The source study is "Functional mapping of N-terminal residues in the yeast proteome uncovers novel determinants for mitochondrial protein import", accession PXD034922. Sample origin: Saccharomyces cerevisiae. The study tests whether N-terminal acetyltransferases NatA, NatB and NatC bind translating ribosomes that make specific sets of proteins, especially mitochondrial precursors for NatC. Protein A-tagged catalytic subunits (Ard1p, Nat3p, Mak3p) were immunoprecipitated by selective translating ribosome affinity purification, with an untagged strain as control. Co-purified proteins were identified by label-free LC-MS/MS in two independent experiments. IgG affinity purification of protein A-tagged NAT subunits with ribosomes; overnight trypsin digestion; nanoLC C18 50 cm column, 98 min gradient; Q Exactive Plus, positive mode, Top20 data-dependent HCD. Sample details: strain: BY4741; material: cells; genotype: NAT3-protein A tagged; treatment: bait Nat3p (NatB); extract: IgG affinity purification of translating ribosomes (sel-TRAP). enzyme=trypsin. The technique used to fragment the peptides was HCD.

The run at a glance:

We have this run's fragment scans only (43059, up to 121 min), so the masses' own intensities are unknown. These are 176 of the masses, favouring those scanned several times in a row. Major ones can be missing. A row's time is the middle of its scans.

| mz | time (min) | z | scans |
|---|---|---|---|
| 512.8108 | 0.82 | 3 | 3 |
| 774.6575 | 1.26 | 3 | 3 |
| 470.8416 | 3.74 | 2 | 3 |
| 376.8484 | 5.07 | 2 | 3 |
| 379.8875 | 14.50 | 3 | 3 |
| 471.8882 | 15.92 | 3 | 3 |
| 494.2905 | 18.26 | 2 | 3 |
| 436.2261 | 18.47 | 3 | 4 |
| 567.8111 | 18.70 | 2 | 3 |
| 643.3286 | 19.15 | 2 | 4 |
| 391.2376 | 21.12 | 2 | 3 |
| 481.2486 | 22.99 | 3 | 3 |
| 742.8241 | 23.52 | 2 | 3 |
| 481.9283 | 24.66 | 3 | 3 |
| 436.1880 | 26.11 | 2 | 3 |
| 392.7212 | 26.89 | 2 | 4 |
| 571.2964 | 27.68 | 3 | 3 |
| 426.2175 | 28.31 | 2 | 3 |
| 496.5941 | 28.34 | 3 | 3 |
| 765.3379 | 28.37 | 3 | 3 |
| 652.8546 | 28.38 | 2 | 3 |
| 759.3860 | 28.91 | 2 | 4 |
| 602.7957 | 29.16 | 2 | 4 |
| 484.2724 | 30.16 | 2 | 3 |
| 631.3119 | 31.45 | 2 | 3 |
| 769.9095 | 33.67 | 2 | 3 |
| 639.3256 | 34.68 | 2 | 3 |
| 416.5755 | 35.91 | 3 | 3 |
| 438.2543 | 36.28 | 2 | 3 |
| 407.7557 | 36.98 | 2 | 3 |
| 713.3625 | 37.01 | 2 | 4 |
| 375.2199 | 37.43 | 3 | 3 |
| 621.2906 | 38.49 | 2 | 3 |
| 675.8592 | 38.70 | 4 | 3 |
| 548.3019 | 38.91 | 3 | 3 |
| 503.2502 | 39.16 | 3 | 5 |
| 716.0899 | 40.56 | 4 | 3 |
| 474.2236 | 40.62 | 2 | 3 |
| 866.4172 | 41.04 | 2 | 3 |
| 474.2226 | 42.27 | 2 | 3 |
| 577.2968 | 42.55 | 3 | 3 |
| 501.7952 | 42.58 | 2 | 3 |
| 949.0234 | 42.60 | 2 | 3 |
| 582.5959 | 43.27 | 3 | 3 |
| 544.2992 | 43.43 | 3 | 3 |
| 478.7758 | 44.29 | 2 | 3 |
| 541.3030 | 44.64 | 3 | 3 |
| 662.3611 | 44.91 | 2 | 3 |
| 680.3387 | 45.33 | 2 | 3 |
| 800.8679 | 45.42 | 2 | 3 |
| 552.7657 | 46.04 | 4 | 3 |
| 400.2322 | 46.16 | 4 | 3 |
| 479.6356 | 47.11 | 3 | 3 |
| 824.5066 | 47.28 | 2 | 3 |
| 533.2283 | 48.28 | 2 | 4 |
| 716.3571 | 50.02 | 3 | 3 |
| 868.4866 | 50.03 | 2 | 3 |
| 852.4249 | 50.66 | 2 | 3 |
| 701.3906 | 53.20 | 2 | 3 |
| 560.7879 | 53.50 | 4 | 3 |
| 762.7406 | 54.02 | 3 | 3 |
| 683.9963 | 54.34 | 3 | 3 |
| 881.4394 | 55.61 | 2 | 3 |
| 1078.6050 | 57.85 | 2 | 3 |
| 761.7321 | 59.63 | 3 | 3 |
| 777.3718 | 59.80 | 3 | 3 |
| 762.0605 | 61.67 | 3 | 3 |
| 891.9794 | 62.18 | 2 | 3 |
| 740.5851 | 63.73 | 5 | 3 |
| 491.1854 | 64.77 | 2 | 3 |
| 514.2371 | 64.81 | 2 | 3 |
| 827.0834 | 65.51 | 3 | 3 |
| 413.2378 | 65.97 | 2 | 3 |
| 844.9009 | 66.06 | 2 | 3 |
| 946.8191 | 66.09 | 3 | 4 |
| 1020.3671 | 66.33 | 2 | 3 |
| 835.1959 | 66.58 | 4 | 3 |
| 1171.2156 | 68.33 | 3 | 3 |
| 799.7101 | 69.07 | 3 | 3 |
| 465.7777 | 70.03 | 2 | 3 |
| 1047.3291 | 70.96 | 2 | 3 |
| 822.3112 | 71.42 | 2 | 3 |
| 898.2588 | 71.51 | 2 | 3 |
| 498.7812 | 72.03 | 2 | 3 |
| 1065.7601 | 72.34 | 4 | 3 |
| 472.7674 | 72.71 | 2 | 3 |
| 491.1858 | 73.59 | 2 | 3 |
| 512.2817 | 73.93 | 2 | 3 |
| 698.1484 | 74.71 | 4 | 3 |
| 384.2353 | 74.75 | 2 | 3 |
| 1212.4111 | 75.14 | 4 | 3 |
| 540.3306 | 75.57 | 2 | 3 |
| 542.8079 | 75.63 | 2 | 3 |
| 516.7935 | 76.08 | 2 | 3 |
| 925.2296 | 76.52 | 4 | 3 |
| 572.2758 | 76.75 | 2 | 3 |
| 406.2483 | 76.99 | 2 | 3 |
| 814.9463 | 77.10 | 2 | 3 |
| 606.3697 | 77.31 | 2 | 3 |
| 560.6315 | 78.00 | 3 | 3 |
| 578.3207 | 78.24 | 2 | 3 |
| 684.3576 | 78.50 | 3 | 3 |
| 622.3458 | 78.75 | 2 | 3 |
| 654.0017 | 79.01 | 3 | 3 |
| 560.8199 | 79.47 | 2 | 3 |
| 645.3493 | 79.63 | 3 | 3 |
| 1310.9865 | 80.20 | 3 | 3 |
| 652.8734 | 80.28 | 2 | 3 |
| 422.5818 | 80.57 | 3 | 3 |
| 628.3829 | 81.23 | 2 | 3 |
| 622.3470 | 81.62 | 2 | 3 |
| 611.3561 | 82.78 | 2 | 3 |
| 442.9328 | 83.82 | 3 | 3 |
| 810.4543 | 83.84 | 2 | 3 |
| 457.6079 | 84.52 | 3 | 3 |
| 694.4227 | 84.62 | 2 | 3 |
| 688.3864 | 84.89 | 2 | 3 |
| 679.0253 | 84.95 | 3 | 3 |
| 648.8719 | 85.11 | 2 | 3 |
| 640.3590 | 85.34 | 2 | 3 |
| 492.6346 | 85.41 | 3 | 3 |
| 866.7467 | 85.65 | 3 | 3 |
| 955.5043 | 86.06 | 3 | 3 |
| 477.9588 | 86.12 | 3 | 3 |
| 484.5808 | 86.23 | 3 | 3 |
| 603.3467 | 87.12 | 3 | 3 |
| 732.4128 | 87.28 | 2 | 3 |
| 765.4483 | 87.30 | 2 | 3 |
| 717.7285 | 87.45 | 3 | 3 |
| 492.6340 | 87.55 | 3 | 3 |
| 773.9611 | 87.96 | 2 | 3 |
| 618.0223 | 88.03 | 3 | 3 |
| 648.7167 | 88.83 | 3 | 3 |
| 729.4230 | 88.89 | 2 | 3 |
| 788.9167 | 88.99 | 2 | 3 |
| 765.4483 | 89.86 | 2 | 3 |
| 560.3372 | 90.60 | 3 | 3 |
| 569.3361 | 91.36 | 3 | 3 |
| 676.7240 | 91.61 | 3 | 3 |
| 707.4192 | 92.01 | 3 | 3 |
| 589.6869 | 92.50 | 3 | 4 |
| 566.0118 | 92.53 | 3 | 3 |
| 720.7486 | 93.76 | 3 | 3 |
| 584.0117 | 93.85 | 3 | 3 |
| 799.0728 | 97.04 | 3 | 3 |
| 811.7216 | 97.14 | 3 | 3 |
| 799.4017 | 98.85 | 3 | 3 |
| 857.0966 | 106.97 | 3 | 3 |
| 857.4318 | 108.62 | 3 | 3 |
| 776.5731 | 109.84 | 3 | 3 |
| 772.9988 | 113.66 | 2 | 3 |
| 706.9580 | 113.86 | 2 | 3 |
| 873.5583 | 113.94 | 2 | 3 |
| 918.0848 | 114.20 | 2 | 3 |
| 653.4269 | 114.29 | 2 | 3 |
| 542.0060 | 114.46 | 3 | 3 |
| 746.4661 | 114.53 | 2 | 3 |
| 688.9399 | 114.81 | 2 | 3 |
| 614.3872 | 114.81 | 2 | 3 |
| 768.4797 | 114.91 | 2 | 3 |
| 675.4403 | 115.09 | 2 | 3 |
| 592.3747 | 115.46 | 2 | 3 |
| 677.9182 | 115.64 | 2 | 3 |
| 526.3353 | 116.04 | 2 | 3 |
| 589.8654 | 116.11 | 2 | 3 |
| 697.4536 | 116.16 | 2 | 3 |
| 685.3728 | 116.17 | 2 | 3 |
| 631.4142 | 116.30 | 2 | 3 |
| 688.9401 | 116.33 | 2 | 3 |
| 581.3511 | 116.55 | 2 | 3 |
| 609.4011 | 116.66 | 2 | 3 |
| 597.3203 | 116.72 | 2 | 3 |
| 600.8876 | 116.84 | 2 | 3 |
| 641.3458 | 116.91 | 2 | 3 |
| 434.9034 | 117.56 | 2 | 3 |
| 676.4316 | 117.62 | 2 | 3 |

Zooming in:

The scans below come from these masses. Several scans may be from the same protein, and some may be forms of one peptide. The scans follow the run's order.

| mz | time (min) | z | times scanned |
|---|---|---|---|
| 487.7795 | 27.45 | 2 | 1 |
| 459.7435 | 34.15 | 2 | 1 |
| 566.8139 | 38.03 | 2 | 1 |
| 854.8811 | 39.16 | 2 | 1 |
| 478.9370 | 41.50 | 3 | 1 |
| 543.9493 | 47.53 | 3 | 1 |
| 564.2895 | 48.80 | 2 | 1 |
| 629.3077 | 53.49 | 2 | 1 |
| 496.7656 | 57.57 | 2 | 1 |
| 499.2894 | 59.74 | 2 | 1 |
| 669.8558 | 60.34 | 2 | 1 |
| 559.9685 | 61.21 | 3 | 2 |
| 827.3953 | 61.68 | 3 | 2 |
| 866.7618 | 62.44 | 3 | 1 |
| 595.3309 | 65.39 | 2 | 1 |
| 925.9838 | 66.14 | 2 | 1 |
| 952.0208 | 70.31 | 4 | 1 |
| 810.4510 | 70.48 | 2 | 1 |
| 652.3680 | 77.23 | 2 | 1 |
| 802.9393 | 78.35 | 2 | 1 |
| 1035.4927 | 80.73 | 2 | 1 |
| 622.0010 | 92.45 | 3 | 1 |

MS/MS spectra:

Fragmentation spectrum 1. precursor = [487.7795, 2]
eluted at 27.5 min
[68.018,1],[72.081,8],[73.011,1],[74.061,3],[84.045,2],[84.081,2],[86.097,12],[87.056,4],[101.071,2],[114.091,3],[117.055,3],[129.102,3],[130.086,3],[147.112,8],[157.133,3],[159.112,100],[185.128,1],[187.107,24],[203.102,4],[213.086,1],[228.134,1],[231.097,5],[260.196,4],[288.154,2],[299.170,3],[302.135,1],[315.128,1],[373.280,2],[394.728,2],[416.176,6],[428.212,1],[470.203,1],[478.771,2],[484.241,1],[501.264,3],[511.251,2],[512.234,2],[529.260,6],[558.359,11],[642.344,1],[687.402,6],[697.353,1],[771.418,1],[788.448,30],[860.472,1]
Identified fragments:
- 159.112: a2
- 788.448: y7
- 187.107: b2
- 86.097: imm(L/I)
- 558.359: y5
- 72.081: imm(V)
- 147.112: y1
- 687.402: y6
- 416.176: internal TEAN
- 231.097: internal TE
- 260.196: y2
- 203.102: internal TE-CO
- 87.056: imm(N)
- 130.086: y1-NH3
- 74.061: imm(T)
- 129.102: y1-H2O
- 299.170: internal ANI
- 84.081: imm(K-NH3)
- 288.154: b3
- 373.280: y3
- 394.728: y7^2+
- 478.771: parent-H2O^2+
- 84.045: imm(E-H2O)
- 315.128: internal EAN
- 697.353: b7-H2O
- 302.135: internal TEA
- 213.086: internal TE-H2O
- 228.134: internal NI
- 428.212: internal EANI
- 771.418: y7-NH3
Likeliest peptide: SVTEANIIK
Confidence: confident, 99%
Alternative assignments: none found
Protein: Small ribosomal subunit protein eS12 (RPS12, P48589)

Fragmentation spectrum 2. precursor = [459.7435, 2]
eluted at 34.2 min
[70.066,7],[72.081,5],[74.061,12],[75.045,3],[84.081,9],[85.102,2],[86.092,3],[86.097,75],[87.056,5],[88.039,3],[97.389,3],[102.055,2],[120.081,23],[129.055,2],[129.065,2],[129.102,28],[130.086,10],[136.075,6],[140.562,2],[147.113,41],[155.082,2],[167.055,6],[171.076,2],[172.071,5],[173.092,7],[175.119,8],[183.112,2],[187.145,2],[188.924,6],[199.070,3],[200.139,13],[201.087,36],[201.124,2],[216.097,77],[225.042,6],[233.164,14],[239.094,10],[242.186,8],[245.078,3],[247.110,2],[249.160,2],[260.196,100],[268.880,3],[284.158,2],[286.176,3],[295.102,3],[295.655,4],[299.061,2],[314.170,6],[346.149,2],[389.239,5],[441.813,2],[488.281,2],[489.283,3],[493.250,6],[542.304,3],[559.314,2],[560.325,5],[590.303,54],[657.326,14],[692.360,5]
Identified fragments:
- 216.097: b2
- 86.097: imm(L/I)
- 590.303: y5
- 120.081: imm(F)
- 74.061: a1
- 175.119: y1
- 70.066: imm(P)
- 493.250: y4
- 87.056: imm(N)
- 295.655: y5^2+
- 199.070: b2-NH3
Likeliest peptide: TNIPGFNR
Confidence: fairly confident, 85%
Alternative assignments: none found
Protein: RNA-binding protein SGN1 (SGN1, P40561)

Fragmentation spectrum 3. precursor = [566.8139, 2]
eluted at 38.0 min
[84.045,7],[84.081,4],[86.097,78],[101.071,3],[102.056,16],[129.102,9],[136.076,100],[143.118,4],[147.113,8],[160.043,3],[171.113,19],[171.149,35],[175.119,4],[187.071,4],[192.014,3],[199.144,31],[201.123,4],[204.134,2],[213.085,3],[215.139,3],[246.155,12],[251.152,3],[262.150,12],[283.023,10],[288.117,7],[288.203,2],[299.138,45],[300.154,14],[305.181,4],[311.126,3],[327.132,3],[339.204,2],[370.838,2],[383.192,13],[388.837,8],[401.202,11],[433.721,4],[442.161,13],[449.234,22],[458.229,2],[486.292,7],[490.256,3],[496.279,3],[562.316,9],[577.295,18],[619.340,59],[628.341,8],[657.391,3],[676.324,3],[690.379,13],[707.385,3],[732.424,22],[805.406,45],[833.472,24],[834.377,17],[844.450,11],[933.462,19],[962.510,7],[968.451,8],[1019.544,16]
Identified fragments:
- 86.097: imm(L/I)
- 619.340: y7
- 833.472: y9
- 732.424: y8
- 449.234: y5
- 171.113: b2
- 1019.544: y11
- 102.056: imm(E)
- 300.154: b3
- 383.192: b4-H2O
- 401.202: b4
- 129.102: y1-H2O
- 562.316: y6
- 147.113: y1
- 962.510: y10
- 84.045: imm(E-H2O)
- 288.117: internal GET
- 84.081: imm(K-NH3)
- 143.118: a2
- 305.181: y3
- 496.279: b5-H2O
- 204.134: y2
Likeliest peptide: LGETLGLGSTGK
Confidence: confident, 99%
Alternative assignments: none found
Protein: Serine/threonine-protein kinase GIN4 (GIN4, Q12263)

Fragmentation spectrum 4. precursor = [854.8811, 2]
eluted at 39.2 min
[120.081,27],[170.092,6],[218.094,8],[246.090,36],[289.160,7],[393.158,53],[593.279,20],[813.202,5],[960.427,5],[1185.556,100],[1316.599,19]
Identified fragments:
- 1185.556: y11
- 393.158: b3
- 246.090: b2
- 120.081: imm(F)
- 593.279: y11^2+
- 1316.599: y12
- 218.094: a2
- 289.160: y2
Likeliest peptide: NMFMPGAQQTQADNR
Confidence: fairly confident, 90%
Alternative assignments: none found
Protein: SRP-independent targeting protein 2 (ENV10, Q99382)

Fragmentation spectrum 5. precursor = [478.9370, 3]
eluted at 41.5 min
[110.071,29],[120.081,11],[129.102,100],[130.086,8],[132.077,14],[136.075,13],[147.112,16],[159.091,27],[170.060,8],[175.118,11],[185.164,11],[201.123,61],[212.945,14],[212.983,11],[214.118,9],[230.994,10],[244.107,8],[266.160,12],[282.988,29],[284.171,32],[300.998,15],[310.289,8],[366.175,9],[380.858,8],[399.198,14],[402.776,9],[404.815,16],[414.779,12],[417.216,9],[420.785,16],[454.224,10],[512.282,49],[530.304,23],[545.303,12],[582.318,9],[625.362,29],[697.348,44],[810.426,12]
Identified fragments:
- 129.102: y1-H2O
- 201.123: a2
- 512.282: y4
- 697.348: b6
- 284.171: y2
- 625.362: y5
- 110.071: imm(H)
- 147.112: y1
- 399.198: y3
- 810.426: b7
- 266.160: y2-H2O
- 366.175: internal LDH
- 130.086: y1-NH3
Likeliest peptide: DLKPENLLLDHK
Confidence: confident, 99%
Alternative assignments: none found
Protein: Serine/threonine-protein kinase GIN4 (GIN4, Q12263)

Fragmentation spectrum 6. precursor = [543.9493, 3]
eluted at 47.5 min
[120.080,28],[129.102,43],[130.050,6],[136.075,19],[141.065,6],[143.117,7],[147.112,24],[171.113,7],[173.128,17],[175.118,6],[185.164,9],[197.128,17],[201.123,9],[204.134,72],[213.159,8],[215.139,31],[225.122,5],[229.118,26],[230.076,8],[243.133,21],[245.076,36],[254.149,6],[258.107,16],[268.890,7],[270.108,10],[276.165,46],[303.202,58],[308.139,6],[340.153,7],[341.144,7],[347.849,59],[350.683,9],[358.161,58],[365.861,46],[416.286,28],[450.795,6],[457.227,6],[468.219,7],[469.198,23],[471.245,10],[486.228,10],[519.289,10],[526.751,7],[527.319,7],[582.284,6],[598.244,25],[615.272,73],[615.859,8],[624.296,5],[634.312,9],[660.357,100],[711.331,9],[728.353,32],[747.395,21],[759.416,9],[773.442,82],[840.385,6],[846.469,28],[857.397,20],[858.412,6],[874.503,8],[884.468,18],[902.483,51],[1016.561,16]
Identified fragments:
- 660.357: y6
- 773.442: y7
- 615.272: b5
- 204.134: y2
- 358.161: internal ELD
- 303.202: y3
- 902.483: y8
- 129.102: y1-H2O
- 245.076: internal DE
- 728.353: b6
- 215.139: internal EL-CO
- 416.286: y4
- 229.118: internal LD
- 598.244: b5-NH3
- 147.112: y1
- 469.198: b4-NH3
- 243.133: internal EL
- 857.397: b7
- 884.468: y8-H2O
- 258.107: internal QE
- 471.245: internal LELD
- 486.228: b4
- 711.331: b6-NH3
- 201.123: internal LD-CO
- 185.164: internal LV-CO
- 213.159: internal LV
- 230.076: b2
- 527.319: y5-H2O
- 468.219: b4-H2O
- 341.144: b3-NH3
- 457.227: internal DELV
- 308.139: b5^2+
- 225.122: internal EL-H2O
Likeliest peptide: NDKQELELDELVGK
Confidence: confident, 99%
Alternative assignments: none found
Protein: RNA-binding protein SGN1 (SGN1, P40561)

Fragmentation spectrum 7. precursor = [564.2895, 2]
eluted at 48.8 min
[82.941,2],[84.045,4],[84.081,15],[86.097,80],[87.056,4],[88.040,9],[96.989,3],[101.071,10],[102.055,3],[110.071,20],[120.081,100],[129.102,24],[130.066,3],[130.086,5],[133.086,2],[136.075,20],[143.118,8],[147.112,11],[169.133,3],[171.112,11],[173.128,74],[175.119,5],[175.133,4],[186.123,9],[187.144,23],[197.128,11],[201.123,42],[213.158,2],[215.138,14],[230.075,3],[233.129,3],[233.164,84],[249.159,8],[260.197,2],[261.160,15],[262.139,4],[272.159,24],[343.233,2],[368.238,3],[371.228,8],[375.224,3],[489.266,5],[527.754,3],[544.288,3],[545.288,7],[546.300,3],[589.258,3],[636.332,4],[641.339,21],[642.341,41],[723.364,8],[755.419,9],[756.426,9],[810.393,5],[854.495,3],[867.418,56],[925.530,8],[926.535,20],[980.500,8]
Identified fragments:
- 120.081: imm(F)
- 233.164: a2
- 86.097: imm(L/I)
- 867.418: y8
- 129.102: y1-H2O
- 84.081: imm(K-NH3)
- 261.160: b2
- 147.112: y1
- 171.112: internal LG
- 88.040: imm(D)
- 143.118: internal LG-CO
- 980.500: y9
- 723.364: y6
- 810.393: y7
- 489.266: y4
- 130.086: y1-NH3
- 636.332: y5
- 262.139: y2
- 87.056: imm(N)
- 375.224: y3
Likeliest peptide: FLGSSFNIDK
Confidence: confident, 99%
Alternative assignments: none found
Protein: Serine/threonine-protein kinase GIN4 (GIN4, Q12263)

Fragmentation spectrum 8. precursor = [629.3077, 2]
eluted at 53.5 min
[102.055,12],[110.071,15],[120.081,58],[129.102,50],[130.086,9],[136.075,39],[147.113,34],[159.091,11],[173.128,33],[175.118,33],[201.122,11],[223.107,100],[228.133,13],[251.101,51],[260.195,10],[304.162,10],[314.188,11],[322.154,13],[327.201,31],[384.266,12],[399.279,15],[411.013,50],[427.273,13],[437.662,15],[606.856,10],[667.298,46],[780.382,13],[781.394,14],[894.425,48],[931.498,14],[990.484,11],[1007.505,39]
Identified fragments:
- 223.107: a2
- 120.081: imm(F)
- 251.101: b2
- 894.425: y7
- 667.298: y5
- 136.075: imm(Y)
- 1007.505: y8
- 173.128: internal LS-CO
- 175.118: y1
- 780.382: y6
- 228.133: internal LN
- 102.055: imm(E)
- 990.484: y8-NH3
- 201.122: internal LS
- 304.162: y2
Likeliest peptide: SYLNLSFEER
Confidence: confident, 99%
Alternative assignments: none found
Protein: Centromere DNA-binding protein complex CBF3 subunit A (CBF2, P32504)

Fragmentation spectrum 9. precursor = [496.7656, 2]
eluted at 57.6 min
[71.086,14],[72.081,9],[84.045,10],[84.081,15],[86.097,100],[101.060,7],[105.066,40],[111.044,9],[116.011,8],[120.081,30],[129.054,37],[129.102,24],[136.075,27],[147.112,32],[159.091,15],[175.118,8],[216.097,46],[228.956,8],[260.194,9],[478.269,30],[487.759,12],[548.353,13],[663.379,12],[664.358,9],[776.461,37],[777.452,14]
Identified fragments:
- 86.097: imm(L/I)
- 216.097: b2
- 147.112: y1
- 478.269: y4
- 129.102: y1-H2O
- 84.081: imm(K-NH3)
- 159.091: imm(W)
- 487.759: parent-H2O^2+
- 84.045: imm(Q-NH3)
- 260.194: y2
- 664.358: y5
Likeliest peptide: QSLWSMLK
Confidence: confident, 98%
Alternative assignments: none found
Protein: Nuclear rim protein 1 (NUR1, Q12066)

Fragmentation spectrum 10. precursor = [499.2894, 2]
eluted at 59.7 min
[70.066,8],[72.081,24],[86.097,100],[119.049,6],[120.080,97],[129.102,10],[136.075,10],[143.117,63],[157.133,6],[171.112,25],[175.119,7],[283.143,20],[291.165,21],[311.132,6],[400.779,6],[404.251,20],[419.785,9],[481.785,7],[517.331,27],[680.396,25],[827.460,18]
Identified fragments:
- 86.097: imm(L/I)
- 120.080: imm(F)
- 143.117: a2
- 517.331: y5
- 171.112: b2
- 680.396: y6
- 291.165: y3
- 404.251: y4
- 827.460: y7
- 136.075: imm(Y)
- 129.102: y1-H2O
Likeliest peptide: GLFYIISGK
Confidence: confident, 99%
Alternative assignments: none found
Protein: Lysophospholipase NTE1 (NTE1, Q04958)

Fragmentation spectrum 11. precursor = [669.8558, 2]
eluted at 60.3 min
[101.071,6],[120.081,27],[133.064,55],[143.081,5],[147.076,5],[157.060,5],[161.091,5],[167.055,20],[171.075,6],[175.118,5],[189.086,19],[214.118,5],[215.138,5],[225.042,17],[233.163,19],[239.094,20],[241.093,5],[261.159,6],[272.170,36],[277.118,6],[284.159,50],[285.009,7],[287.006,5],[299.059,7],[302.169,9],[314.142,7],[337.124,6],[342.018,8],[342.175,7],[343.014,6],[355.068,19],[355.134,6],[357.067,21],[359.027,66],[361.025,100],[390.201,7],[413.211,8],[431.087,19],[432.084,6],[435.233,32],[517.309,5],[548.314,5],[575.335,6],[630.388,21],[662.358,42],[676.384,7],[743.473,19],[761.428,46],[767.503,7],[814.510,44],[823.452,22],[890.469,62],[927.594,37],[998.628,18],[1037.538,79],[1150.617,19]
Identified fragments:
- 1037.538: y8
- 890.469: y7
- 284.159: b3-H2O
- 761.428: y6
- 662.358: y5
- 272.170: y2
- 435.233: y3
- 120.081: imm(F)
- 1150.617: y9
- 189.086: b2
- 302.169: b3
- 390.201: internal LFE
- 171.075: b2-H2O
- 175.118: y1
- 161.091: a2
- 548.314: y4
Likeliest peptide: STLFEVNIYPR
Confidence: confident, 99%
Alternative assignments: none found
Protein: Serine/threonine-protein kinase GIN4 (GIN4, Q12263)

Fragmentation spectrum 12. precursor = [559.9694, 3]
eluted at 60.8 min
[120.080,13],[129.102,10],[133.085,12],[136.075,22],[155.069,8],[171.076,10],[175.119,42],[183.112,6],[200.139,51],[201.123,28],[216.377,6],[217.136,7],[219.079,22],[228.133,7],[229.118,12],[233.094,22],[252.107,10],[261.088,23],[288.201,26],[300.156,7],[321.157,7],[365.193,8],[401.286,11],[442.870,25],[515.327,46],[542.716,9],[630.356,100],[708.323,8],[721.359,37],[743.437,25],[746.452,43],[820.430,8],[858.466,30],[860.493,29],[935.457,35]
Identified fragments:
- 630.356: y5
- 200.139: a2
- 515.327: y4
- 175.119: y1
- 721.359: b6
- 935.457: b8
- 858.466: y7
- 201.123: internal EV-CO
- 288.201: y2
- 743.437: y6
- 229.118: internal EV
- 401.286: y3
- 252.107: internal NH
- 820.430: b7
- 365.193: internal INH
- 228.133: b2
Likeliest peptide: NINHLEVDIDNILR
Confidence: confident, 99%
Alternative assignments: none found
Protein: Serine/threonine-protein kinase GIN4 (GIN4, Q12263)

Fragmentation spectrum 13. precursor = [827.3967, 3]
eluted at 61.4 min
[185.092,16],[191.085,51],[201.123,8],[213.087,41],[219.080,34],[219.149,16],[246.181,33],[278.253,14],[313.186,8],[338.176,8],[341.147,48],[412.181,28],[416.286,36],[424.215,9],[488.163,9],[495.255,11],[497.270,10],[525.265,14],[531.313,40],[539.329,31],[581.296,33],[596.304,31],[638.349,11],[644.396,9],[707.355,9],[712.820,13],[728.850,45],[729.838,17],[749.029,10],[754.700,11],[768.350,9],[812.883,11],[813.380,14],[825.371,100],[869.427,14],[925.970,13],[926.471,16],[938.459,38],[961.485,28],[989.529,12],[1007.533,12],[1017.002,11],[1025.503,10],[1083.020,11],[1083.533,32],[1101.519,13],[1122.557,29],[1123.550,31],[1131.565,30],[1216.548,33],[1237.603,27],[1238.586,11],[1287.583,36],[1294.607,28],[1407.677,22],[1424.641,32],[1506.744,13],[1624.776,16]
Identified fragments:
- 825.371: y8
- 191.085: a2
- 341.147: internal PDQ
- 213.087: internal PD
- 938.459: y9
- 1287.583: y12
- 219.080: b2
- 1216.548: y11
- 1424.641: y13
- 596.304: y5
- 1131.565: y21^2+
- 1122.557: y21-H2O^2+
- 412.181: internal PDQA
- 961.485: y18^2+
- 185.092: internal SP
- 926.471: y17^2+ 13C
- 1624.776: y15
- 813.380: y15^2+ 13C
- 869.427: y16^2+
- 525.265: internal PDQAL
- 1101.519: y10
- 925.970: y17^2+
- 712.820: y13^2+
- 1017.002: y19-NH3^2+
- 754.700: y21^3+
- 812.883: y15^2+
- 1083.020: y20^2+
- 638.349: internal PDQALL
- 495.255: y4
- 1025.503: y19^2+
- 768.350: y7
- 424.215: y3
- 201.123: internal LS
- 313.186: internal QAL
Likeliest peptide: MSPDQALLSLHADYIGGDTANYK
Confidence: confident, 99%
Alternative assignments: none found
Protein: 1,3-beta-glucan synthase component FKS1 (FKS1, P38631)

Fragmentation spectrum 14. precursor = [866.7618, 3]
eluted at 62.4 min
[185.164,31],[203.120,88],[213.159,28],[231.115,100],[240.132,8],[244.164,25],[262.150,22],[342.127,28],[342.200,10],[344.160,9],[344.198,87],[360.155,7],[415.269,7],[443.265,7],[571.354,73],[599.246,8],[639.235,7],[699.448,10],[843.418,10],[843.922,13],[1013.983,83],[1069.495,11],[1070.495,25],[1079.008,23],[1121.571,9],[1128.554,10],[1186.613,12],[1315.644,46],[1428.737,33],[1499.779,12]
Identified fragments:
- 231.115: b2
- 203.120: a2
- 344.198: b3
- 1013.983: y17^2+
- 571.354: y5
- 1315.644: y11
- 1428.737: y12
- 185.164: internal VL-CO
- 213.159: internal VL
- 342.127: internal PED
- 262.150: y2
- 843.922: y14^2+ 13C
- 1499.779: y13
- 1186.613: y10
- 1069.495: y18-H2O^2+
- 342.200: internal LVE
- 699.448: y6
- 843.418: y14^2+
- 599.246: internal PEDWA
- 415.269: a4
- 443.265: b4
Likeliest peptide: MVLVEPEDWAIEDENEKPLVSR
Confidence: confident, 99%
Alternative assignments: none found
Protein: ATP-dependent DNA helicase PIF1 (PIF1, P07271)

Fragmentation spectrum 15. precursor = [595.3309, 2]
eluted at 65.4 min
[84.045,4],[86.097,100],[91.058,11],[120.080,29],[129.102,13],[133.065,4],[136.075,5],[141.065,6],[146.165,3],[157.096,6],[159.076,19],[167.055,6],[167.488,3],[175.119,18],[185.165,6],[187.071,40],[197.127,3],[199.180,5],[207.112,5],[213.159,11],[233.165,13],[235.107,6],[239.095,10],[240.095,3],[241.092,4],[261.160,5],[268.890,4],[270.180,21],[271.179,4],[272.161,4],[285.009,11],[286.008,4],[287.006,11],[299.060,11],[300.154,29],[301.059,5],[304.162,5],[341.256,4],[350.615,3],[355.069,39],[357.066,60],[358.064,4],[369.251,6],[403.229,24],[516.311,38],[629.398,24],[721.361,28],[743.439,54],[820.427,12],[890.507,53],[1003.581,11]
Identified fragments:
- 86.097: imm(L/I)
- 743.439: y6
- 890.507: y7
- 187.071: b2
- 516.311: y4
- 300.154: b3
- 120.080: imm(F)
- 403.229: y3
- 629.398: y5
- 159.076: a2
- 175.119: y1
- 233.165: internal LF-CO
- 213.159: internal LV
- 185.165: internal LV-CO
- 261.160: internal LF
- 304.162: y2
- 272.161: a3
- 84.045: imm(E-H2O)
Likeliest peptide: GELFNLLVER
Confidence: confident, 99%
Alternative assignments: none found
Protein: Serine/threonine-protein kinase GIN4 (GIN4, Q12263)

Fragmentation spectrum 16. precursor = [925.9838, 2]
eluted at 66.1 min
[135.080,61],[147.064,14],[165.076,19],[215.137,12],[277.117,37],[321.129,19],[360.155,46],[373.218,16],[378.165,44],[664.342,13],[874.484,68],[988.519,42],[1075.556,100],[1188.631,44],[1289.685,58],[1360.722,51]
Identified fragments:
- 1075.556: y9
- 874.484: y7
- 1289.685: y11
- 1360.722: y12
- 360.155: b3-H2O
- 1188.631: y10
- 378.165: b3
- 988.519: y8
- 277.117: b2
- 373.218: y3
- 664.342: y5
- 215.137: internal TL
Likeliest peptide: FETLATLSNPLQYTPR
Confidence: confident, 99%
Alternative assignments: none found
Protein: Decapping nuclease RAI1 (RAI1, P53063)

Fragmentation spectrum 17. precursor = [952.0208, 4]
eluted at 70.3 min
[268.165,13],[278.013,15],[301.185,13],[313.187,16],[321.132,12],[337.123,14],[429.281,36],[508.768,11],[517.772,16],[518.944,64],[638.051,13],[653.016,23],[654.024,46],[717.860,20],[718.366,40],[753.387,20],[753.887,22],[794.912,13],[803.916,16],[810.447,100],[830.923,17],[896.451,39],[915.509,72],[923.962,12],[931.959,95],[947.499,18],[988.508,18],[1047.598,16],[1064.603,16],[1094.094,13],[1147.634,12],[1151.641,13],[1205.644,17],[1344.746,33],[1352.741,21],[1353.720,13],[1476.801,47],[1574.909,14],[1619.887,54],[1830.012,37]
Identified fragments: no assignments
Likeliest peptide: no reliable match

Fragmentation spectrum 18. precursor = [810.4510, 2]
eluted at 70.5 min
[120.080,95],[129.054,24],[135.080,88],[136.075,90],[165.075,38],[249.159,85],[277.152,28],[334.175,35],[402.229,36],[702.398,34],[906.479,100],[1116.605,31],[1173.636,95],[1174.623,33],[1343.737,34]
Identified fragments:
- 906.479: y8
- 120.080: imm(F)
- 1173.636: y11
- 136.075: imm(Y)
- 249.159: a2
- 334.175: b3
- 1343.737: y13
- 702.398: y6
- 1116.605: y10
- 277.152: b2
Likeliest peptide: YIGLGPLGFVNNSLR
Confidence: fairly confident, 90%
Alternative assignments: none found
Protein: GTPase-activating protein GYP8 (GYP8, P43570)

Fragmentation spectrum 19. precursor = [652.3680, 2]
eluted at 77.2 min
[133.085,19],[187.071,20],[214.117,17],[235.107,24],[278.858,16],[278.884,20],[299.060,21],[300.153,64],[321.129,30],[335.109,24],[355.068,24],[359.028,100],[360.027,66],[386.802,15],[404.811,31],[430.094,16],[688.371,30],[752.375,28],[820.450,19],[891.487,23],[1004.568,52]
Identified fragments:
- 300.153: b3
- 1004.568: y9
- 891.487: y8
- 187.071: b2
- 820.450: y7
Likeliest peptide: DALLANALFDLK
Confidence: fairly confident, 90%
Alternative assignments: none found
Protein: DNA mismatch repair protein MSH6 (MSH6, Q03834)

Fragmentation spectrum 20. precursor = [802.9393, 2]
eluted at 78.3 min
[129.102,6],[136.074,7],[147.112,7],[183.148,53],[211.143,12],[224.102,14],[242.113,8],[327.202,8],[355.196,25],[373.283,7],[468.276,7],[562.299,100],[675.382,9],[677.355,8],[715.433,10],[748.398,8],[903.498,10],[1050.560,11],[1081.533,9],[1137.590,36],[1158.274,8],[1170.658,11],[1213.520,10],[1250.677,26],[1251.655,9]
Identified fragments:
- 562.299: y5
- 183.148: internal PI-CO
- 1137.590: y10
- 1250.677: y11
- 355.196: b4
- 224.102: b3-H2O
- 211.143: internal PI
- 1050.560: y9
- 903.498: y8
- 675.382: y6
- 242.113: b3
- 327.202: a4
- 147.112: y1
- 468.276: b5
- 129.102: y1-H2O
Likeliest peptide: GSPILSFDILPGFNK
Confidence: confident, 99%
Alternative assignments: none found
Protein: Centromere DNA-binding protein complex CBF3 subunit A (CBF2, P32504)

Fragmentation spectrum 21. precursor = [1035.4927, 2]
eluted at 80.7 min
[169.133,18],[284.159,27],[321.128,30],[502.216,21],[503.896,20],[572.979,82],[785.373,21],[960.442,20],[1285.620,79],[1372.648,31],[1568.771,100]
Identified fragments:
- 1568.771: y14
- 1285.620: y11
- 1372.648: y12
- 284.159: internal PVS
- 502.216: b5
- 785.373: b8
Likeliest peptide: SDIGEPVSPLDSSVFDFMK
Confidence: tentative, 60%
Alternative assignments: none found
Protein: ATP-dependent DNA helicase PIF1 (PIF1, P07271), if the peptide is right

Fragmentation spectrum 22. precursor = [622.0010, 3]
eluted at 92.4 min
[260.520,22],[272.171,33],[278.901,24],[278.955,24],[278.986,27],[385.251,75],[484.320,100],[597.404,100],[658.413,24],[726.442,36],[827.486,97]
Identified fragments:
- 484.320: y4
- 597.404: y5
- 827.486: y7
- 385.251: y3
- 726.442: y6
- 272.171: y2
Likeliest peptide: EMSQFLSTLTEIVLPR
Confidence: fairly confident, 90%
Alternative assignments: none found
Protein: Large ribosomal subunit protein uL5m (MRPL7, P36519)

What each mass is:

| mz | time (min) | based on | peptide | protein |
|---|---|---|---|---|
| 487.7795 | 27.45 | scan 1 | SVTEANIIK | RPS12 |
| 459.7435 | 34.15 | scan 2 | TNIPGFNR | SGN1 |
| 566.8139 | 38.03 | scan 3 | LGETLGLGSTGK | GIN4 |
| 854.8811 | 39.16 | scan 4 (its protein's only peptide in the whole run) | NMFMPGAQQTQADNR | ENV10 (rests on one peptide) |
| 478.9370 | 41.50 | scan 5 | DLKPENLLLDHK | GIN4 |
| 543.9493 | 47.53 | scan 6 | NDKQELELDELVGK | SGN1 |
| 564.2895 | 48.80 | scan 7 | FLGSSFNIDK | GIN4 |
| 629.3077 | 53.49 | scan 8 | SYLNLSFEER | CBF2 |
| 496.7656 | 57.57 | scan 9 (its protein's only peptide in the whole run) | QSLWSMLK | NUR1 (rests on one peptide) |
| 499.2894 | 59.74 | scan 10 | GLFYIISGK | NTE1 |
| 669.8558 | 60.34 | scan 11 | STLFEVNIYPR | GIN4 |
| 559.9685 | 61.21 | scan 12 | NINHLEVDIDNILR | GIN4 |
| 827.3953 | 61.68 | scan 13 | MSPDQALLSLHADYIGGDTANYK | FKS1 |
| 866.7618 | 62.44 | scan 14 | MVLVEPEDWAIEDENEKPLVSR | PIF1 |
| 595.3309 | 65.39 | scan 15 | GELFNLLVER | GIN4 |
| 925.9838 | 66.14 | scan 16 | FETLATLSNPLQYTPR | RAI1 |
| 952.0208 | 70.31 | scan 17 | no label | - |
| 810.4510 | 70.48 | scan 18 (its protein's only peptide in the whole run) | YIGLGPLGFVNNSLR | GYP8 (rests on one peptide) |
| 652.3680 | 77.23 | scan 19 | DALLANALFDLK | MSH6 |
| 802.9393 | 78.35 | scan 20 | GSPILSFDILPGFNK | CBF2 |
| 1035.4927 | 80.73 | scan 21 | SDIGEPVSPLDSSVFDFMK (uncertain) | PIF1, if the peptide is right |
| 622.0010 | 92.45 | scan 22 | EMSQFLSTLTEIVLPR | MRPL7 |

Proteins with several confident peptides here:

- Scans 2 and 6: 2 peptides of RNA-binding protein SGN1 (SGN1, P40561). These scans cover residues 23-36 and 141-148 of its 250 residues.
- Scans 3, 5, 7, 11, 12 and 15: 6 peptides of Serine/threonine-protein kinase GIN4 (GIN4, Q12263). These scans cover residues 21-32, 116-125, 156-167, 648-661, 716-725 and 1095-1105 of its 1142 residues.
- Scans 8 and 20: 2 peptides of Centromere DNA-binding protein complex CBF3 subunit A (CBF2, P32504). These scans cover residues 222-231 and 508-522 of its 956 residues.